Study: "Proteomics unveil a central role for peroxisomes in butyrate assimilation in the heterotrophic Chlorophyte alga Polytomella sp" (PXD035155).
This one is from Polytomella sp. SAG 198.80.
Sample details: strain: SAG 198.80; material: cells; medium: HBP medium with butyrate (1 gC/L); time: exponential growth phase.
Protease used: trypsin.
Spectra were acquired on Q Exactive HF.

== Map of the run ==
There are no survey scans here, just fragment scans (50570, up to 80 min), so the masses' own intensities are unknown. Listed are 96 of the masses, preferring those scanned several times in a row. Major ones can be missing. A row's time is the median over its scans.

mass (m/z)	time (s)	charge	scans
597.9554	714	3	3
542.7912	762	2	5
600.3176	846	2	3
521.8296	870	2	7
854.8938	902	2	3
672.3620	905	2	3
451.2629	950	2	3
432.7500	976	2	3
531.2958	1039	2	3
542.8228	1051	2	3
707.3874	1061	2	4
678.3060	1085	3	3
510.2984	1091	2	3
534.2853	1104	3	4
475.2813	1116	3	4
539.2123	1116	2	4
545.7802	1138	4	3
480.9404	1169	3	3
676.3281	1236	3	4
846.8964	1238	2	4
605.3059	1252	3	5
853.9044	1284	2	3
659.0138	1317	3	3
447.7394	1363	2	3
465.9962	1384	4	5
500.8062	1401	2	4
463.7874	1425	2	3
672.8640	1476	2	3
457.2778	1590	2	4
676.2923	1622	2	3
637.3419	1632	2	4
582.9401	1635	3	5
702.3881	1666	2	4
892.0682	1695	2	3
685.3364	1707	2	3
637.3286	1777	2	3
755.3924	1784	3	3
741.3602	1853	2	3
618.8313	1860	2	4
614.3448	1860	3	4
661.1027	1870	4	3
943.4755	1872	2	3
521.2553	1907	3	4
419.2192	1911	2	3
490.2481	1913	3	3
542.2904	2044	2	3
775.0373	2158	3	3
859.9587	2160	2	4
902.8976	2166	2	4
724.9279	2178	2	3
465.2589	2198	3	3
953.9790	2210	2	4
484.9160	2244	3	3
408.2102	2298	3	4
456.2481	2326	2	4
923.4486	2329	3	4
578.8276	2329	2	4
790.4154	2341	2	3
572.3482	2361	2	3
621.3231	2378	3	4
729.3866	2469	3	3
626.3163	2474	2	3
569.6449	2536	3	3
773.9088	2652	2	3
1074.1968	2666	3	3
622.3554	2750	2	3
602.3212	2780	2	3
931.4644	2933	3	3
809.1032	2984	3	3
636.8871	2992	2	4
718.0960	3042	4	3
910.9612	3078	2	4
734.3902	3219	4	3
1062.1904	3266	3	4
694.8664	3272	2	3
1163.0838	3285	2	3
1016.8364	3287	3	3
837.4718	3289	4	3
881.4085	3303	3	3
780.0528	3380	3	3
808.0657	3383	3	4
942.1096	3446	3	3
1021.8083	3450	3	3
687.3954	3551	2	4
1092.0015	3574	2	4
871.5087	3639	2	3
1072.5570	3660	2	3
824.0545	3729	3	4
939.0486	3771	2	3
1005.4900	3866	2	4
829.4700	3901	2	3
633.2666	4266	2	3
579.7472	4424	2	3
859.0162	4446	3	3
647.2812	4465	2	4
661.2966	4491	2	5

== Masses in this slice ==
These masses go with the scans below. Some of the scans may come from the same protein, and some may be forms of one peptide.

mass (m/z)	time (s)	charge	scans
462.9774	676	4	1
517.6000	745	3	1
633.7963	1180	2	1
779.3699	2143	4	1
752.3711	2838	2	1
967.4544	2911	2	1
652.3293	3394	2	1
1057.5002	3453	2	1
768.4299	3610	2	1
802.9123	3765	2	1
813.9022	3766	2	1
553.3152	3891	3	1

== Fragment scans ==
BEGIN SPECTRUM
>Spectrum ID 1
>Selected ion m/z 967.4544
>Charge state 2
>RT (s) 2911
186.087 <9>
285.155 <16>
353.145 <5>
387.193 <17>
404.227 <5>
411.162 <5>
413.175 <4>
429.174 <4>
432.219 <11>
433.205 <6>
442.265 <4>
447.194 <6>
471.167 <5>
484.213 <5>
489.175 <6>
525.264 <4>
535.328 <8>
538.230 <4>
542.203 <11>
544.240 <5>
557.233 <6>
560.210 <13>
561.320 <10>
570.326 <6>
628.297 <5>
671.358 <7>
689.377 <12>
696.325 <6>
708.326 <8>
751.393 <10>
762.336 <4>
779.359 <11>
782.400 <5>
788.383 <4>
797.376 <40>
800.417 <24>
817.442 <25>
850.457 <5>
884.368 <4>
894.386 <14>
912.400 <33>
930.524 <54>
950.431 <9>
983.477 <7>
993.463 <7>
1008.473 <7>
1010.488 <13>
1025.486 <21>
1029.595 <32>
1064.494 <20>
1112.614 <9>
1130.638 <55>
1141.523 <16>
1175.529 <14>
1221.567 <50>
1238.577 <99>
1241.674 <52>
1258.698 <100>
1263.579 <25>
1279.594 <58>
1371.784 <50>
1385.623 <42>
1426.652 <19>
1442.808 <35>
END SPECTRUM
First choice: GVSYTFGPDC[Carbamidomethyl]VSEFLQK (confidence 0.90)
Explained peaks:
535.328	y4
751.393	y6
850.457	y7
1010.488	y8
1279.594	y11
1426.652	y12
993.463	y8-NH3

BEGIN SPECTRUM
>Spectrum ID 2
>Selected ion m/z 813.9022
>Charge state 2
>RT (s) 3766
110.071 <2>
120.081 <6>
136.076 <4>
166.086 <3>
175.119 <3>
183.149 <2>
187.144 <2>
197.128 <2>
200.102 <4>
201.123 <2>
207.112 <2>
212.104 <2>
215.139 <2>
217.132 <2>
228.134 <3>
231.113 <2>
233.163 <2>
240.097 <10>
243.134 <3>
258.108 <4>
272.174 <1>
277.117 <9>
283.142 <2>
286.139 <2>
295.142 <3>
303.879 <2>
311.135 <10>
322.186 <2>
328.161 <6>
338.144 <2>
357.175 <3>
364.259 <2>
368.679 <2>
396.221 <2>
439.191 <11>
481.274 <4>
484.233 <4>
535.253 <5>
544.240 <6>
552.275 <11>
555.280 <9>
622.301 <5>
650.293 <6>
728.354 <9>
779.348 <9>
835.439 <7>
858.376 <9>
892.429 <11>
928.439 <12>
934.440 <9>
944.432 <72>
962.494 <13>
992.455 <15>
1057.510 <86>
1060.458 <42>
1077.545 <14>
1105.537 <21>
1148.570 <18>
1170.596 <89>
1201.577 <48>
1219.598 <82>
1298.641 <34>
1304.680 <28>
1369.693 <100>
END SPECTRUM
First choice: EQAQLISEALNLEF + a sodium ion in place of a proton (+21.982 Da) (site open) (confidence 0.90)
Explained peaks:
166.086	y1
944.432	y8
1057.510	y9
1170.596	y10
1298.641	y11
1369.693	y12
258.108	b2
992.455	b9
1105.537	b10
1219.598	b11
277.117	y2-H2O
240.097	b2-H2O
311.135	b3-H2O
439.191	b4-H2O
552.275	b5-H2O
1201.577	b11-H2O
1077.545	a10
200.102	internal QA
201.123	internal IS
215.139	internal LE-CO
228.134	internal LN
243.134	internal LE
328.161	internal QAQ
357.175	internal NLE
120.081	imm F

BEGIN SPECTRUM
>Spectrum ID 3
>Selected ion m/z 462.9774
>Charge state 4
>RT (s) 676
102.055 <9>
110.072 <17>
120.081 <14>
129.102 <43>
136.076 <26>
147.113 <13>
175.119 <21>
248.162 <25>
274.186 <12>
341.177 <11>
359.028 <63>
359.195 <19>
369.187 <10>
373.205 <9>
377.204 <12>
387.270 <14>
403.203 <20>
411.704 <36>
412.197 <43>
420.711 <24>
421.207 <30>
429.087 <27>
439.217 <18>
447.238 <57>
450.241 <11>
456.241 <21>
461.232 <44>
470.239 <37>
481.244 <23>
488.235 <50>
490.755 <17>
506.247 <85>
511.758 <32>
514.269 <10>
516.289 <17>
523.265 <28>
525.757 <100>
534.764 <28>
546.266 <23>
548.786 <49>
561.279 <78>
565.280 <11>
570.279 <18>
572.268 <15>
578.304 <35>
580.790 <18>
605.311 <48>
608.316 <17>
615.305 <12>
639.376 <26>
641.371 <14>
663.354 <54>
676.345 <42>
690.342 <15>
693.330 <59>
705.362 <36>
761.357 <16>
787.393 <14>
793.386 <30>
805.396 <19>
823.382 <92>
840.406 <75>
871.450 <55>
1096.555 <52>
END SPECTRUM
First choice: TEFTHHPQAHFINNR (confidence 0.90)
Explained peaks:
175.119	y1
403.203	y3
516.289	y4
663.354	y5
871.450	y7
1096.555	y9
548.786	y9++
102.055	imm E
110.072	imm H
120.081	imm F

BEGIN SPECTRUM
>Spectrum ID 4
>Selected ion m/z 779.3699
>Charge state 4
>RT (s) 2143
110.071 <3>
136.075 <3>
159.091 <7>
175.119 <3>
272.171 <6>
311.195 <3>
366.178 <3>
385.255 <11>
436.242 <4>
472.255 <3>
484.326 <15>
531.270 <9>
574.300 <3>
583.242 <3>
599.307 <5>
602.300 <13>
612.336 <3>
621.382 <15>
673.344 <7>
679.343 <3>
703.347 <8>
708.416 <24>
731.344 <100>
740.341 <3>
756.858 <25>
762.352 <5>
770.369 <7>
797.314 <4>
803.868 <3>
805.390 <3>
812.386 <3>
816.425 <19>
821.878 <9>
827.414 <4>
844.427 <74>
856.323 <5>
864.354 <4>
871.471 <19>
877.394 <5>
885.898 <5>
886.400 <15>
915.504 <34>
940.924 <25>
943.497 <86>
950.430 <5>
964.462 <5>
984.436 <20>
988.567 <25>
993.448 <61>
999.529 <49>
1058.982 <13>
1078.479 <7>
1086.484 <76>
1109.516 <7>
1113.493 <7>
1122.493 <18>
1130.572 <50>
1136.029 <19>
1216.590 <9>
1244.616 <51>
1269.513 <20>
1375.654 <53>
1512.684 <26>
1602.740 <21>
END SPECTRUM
First choice: RYPNAEIVWSQEEHMNMGAYSHVLPR (confidence 0.99)
Explained peaks:
175.119	y1
272.171	y2
385.255	y3
484.326	y4
621.382	y5
311.195	y5++
708.416	y6
871.471	y7
436.242	y7++
999.529	y9
1130.572	y10
1244.616	y11
1375.654	y12
756.858	y13++
885.898	y15++
993.448	y17++
1086.484	y18++
1136.029	y19++
740.341	y25++++
531.270	b4
602.300	b5
731.344	b6
366.178	b6++
844.427	b7
943.497	b8
472.255	b8++
1216.590	b10
1602.740	b13
1122.493	b19++
812.386	y14-H2O++
877.394	y15-NH3++
940.924	y16-H2O++
827.414	b7-NH3
984.436	b16-NH3++
1078.479	b18-NH3++
1113.493	b19-H2O++
703.347	a6
915.504	a8
110.071	imm H
136.075	imm Y
159.091	imm W

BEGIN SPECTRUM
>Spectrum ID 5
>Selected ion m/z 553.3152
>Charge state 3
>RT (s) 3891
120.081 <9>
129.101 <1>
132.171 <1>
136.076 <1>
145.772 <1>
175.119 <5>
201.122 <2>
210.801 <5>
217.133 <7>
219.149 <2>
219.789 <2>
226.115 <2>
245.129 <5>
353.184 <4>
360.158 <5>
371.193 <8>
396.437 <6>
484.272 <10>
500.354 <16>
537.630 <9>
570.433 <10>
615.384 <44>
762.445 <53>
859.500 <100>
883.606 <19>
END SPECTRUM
First choice: IEQLAPFPFDLVLR (confidence 0.99)
Explained peaks:
175.119	y1
500.354	y4
615.384	y5
762.445	y6
859.500	y7
371.193	b3
484.272	b4
353.184	b3-H2O
217.133	internal PF-CO
245.129	internal PF
120.081	imm F

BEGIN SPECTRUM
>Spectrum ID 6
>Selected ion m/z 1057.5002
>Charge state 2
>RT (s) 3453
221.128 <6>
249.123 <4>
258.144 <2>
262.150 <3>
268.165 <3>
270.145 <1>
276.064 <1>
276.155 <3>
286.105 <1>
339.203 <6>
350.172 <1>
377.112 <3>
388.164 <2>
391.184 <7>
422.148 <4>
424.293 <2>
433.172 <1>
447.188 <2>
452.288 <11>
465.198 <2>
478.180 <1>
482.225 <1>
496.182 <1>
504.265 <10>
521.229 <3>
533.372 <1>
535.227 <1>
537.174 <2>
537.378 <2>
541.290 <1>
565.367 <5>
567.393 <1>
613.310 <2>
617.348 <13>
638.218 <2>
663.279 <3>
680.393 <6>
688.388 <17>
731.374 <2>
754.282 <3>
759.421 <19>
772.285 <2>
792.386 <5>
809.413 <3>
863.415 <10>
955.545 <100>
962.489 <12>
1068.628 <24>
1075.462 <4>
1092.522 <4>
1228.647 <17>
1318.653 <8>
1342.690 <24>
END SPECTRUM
First choice: TFTDC[Carbamidomethyl]FNC[Carbamidomethyl]LPVAALIDEK (confidence 0.99)
Explained peaks:
276.155	y2
391.184	y3
504.265	y4
617.348	y5
688.388	y6
759.421	y7
955.545	y9
1068.628	y10
1228.647	y11
1342.690	y12
249.123	b2
350.172	b3
465.198	b4
772.285	b6
258.144	y2-H2O
447.188	b4-H2O
754.282	b6-H2O
221.128	a2
268.165	internal PVA
276.064	internal DC[Carbamidomethyl]
339.203	internal PVAA
377.112	internal TDC[Carbamidomethyl]
388.164	internal NC[Carbamidomethyl]L
422.148	internal C[Carbamidomethyl]FN
452.288	internal PVAAL
537.174	internal DC[Carbamidomethyl]FN
565.367	internal PVAALI

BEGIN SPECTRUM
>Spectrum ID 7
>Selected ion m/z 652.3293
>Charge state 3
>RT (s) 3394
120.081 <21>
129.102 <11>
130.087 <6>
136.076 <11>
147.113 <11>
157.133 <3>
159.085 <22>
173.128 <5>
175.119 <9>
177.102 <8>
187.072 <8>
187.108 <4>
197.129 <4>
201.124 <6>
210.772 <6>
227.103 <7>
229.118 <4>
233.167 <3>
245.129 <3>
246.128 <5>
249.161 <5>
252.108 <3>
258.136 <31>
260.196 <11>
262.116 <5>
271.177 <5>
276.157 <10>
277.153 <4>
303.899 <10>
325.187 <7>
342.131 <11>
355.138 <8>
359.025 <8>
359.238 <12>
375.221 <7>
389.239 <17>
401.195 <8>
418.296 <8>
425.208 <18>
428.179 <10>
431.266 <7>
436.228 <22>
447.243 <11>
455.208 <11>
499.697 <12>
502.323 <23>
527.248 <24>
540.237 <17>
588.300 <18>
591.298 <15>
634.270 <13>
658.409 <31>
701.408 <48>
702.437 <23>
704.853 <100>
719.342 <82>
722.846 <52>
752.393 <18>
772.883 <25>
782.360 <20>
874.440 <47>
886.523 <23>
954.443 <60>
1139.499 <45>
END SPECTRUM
First choice: unidentified

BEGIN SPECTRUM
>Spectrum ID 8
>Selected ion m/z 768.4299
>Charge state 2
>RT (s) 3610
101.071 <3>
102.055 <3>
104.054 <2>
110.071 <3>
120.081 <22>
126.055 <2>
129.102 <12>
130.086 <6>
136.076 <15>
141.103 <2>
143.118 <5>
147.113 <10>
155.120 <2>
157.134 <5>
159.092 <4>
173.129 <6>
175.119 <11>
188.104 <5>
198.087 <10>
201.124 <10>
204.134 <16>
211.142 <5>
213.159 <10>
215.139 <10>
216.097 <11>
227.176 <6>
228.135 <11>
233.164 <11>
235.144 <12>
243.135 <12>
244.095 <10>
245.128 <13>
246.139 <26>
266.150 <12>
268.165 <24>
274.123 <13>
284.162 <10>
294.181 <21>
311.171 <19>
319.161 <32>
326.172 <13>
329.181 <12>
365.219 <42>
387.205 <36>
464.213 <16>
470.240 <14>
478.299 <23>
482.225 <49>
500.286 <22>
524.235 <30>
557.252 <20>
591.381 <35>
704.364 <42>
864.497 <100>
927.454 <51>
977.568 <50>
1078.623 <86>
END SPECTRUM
First choice: QSLETIC[Carbamidomethyl]LLLAFK (confidence 0.99)
Explained peaks:
147.113	y1
294.181	y2
365.219	y3
478.299	y4
591.381	y5
864.497	y7
977.568	y8
1078.623	y9
216.097	b2
329.181	b3
129.102	y1-H2O
130.086	y1-NH3
198.087	b2-H2O
311.171	b3-H2O
927.454	b8-H2O
101.071	a1
188.104	a2
173.129	internal SL-CO
201.124	internal SL
215.139	internal TI
227.176	internal LL
243.135	internal LE
274.123	internal IC[Carbamidomethyl]
387.205	internal IC[Carbamidomethyl]L
500.286	internal IC[Carbamidomethyl]LL
102.055	imm E
120.081	imm F

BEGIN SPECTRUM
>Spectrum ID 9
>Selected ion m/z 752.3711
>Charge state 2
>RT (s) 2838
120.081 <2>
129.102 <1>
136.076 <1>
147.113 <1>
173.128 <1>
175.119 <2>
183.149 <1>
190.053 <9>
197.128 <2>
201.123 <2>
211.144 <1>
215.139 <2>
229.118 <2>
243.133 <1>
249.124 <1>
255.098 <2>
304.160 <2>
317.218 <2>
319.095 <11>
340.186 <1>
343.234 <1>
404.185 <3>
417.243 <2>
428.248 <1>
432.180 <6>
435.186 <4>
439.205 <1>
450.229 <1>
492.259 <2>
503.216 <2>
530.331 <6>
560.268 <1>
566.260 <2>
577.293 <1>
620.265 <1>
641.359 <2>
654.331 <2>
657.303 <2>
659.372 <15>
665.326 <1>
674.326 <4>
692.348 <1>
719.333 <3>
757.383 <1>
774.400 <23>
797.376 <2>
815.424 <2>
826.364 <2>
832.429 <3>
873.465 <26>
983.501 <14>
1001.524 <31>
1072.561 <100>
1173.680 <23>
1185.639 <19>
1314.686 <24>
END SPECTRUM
First choice: [Acetyl]-M[Oxidation]EIAQVDEIIER (confidence 0.99)
Explained peaks:
175.119	y1
304.160	y2
417.243	y3
530.331	y4
659.372	y5
774.400	y6
873.465	y7
1001.524	y8
1072.561	y9
1185.639	y10
1314.686	y11
190.053	b1
319.095	b2
432.180	b3
503.216	b4
641.359	y5-H2O
492.259	y8-H2O++
255.098	b2-CH4SO
404.185	a3
215.139	internal EI-CO
243.133	internal EI

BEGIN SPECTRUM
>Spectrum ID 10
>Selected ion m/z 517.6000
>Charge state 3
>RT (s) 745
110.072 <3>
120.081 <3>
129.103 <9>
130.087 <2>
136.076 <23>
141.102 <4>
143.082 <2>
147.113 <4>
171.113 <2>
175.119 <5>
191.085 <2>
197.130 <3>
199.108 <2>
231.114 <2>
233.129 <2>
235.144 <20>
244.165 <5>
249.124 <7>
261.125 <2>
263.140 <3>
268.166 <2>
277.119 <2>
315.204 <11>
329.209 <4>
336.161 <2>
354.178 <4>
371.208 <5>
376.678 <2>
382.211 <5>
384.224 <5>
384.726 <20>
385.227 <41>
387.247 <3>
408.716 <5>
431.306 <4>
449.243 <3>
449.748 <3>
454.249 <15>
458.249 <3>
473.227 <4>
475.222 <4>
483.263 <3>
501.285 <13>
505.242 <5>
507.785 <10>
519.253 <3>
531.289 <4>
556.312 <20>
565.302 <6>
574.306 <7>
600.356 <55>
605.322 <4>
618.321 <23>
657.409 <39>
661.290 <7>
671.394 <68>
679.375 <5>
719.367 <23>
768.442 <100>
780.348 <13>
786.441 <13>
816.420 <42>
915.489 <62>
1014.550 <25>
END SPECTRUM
First choice: EFYPVEEPEKKR (confidence 0.99)
Explained peaks:
175.119	y1
431.306	y3
657.409	y5
329.209	y5++
786.441	y6
915.489	y7
458.249	y7++
1014.550	y8
507.785	y8++
556.312	y9++
371.208	y9+++
277.119	b2
768.442	y6-H2O
384.726	y6-H2O++
449.243	y7-H2O++
249.124	a2
197.130	internal PV
233.129	internal YP-CO
261.125	internal YP
120.081	imm F
136.076	imm Y
449.748	y7-H2O++ iso1

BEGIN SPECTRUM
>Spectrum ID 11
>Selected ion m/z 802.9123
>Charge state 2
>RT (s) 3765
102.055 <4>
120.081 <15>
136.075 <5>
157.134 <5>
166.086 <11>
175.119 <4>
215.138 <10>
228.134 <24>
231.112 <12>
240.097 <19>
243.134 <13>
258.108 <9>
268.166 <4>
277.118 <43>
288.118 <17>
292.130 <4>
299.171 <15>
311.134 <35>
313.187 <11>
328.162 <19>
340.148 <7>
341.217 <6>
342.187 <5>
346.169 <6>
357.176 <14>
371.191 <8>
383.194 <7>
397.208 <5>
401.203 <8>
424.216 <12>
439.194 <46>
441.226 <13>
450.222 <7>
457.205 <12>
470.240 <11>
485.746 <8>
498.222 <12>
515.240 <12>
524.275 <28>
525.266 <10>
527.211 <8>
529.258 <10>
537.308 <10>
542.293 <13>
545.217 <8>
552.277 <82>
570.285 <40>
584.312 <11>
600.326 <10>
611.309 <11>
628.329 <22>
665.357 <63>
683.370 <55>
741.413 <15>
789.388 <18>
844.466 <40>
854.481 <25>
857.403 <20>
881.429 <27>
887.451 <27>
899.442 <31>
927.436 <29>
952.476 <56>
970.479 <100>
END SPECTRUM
Against scan 2, this peptide measures about 21.98 Da lighter. Recurring here: that scan's b2 and y1. Moved by the same mass: that scan's b9 to 970.479.
First choice: EQAQLISEALNLEF (confidence 0.99)
Explained peaks:
166.086	y1
258.108	b2
457.205	b4
570.285	b5
683.370	b6
899.442	b8
970.479	b9
277.118	y2-H2O
240.097	b2-H2O
311.134	b3-H2O
439.194	b4-H2O
552.277	b5-H2O
665.357	b6-H2O
881.429	b8-H2O
952.476	b9-H2O
102.055	a1
542.293	a5
215.138	internal LE-CO
228.134	internal LN
243.134	internal LE
288.118	internal SEA
299.171	internal ALN
313.187	internal AQL
328.162	internal QAQ
341.217	internal LNL
357.176	internal NLE
401.203	internal ISEA
120.081	imm F

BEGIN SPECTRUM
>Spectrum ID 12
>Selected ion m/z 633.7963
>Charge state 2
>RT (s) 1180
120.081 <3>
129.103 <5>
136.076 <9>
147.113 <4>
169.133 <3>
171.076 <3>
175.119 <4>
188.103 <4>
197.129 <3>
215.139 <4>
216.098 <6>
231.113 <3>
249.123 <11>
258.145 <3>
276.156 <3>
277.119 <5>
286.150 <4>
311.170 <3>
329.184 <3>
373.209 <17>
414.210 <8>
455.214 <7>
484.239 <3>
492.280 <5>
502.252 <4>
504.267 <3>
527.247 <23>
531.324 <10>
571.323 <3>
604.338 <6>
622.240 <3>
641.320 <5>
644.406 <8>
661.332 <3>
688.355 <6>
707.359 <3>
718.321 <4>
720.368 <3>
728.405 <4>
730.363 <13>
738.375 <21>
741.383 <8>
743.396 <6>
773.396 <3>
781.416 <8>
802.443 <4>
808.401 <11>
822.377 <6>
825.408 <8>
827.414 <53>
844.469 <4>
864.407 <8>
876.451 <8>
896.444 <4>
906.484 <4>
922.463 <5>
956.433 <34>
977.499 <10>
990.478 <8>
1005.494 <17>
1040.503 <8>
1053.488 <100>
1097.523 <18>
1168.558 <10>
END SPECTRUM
Compared with scan 10, the neutral mass is about 284.20 Da lighter. Recurring here: that scan's b2. Moved by the same mass, divided by the ion's charge: that scan's y5 to 373.209 (y3 here), y6 to 502.252 (y4 here), y8 to 730.363 (y6 here), y9++ to 414.210 (y7++ here).
First choice: EFYPVEEPEK (confidence 0.99)
Explained peaks:
147.113	y1
276.156	y2
373.209	y3
502.252	y4
730.363	y6
827.414	y7
414.210	y7++
990.478	y8
277.119	b2
129.103	y1-H2O
258.145	y2-H2O
484.239	y4-H2O
249.123	a2
455.214	internal PVEE
120.081	imm F
136.076	imm Y

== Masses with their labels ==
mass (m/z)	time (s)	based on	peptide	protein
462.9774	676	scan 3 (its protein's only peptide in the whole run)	TEFTHHPQAHFINNR	FAD-binding domain-containing protein (A0A7S0V001) (rests on one peptide)
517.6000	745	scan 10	EFYPVEEPEKKR	2-oxoglutarate dehydrogenase, mitochondrial (A0A7S0YTI5)
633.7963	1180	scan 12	EFYPVEEPEK	2-oxoglutarate dehydrogenase, mitochondrial (A0A7S0YTI5)
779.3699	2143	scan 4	RYPNAEIVWSQEEHMNMGAYSHVLPR	2-oxoglutarate dehydrogenase, mitochondrial (A0A7S0YTI5)
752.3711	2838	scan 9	[Acetyl]-M[Oxidation]EIAQVDEIIER	Serine/threonine-protein phosphatase (A0A7S0VX43)
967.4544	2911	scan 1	GVSYTFGPDC[Carbamidomethyl]VSEFLQK	Serine/threonine-protein phosphatase (A0A7S0VX43)
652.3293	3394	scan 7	unlabelled	-
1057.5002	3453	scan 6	TFTDC[Carbamidomethyl]FNC[Carbamidomethyl]LPVAALIDEK	Serine/threonine-protein phosphatase (A0A7S0VX43)
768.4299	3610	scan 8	QSLETIC[Carbamidomethyl]LLLAFK	Serine/threonine-protein phosphatase (A0A7S0VX43)
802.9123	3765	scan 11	EQAQLISEALNLEF	2-oxoglutarate dehydrogenase, mitochondrial (A0A7S0YTI5)
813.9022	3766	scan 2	EQAQLISEALNLEF, carrying a sodium ion in place of a proton (+21.982 Da) at an undetermined site	2-oxoglutarate dehydrogenase, mitochondrial (A0A7S0YTI5)
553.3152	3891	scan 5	IEQLAPFPFDLVLR	2-oxoglutarate dehydrogenase, mitochondrial (A0A7S0YTI5)

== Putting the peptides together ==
- Scans 1, 6, 8 and 9: 4 peptides of Serine/threonine-protein phosphatase (PPAR00522_LOCUS22106, A0A7S0VX43, Polytomella parva). These scans cover residues 1-12, 96-108, 148-165 and 219-235 of its 304 residues.
- Scans 2, 4, 5, 10, 11 and 12: 5 peptides of 2-oxoglutarate dehydrogenase, mitochondrial (PPAR00522_LOCUS21743, A0A7S0YTI5, Polytomella parva). These scans cover residues 893-904, 934-947, 951-976 and 1014-1027 of its 1027 residues.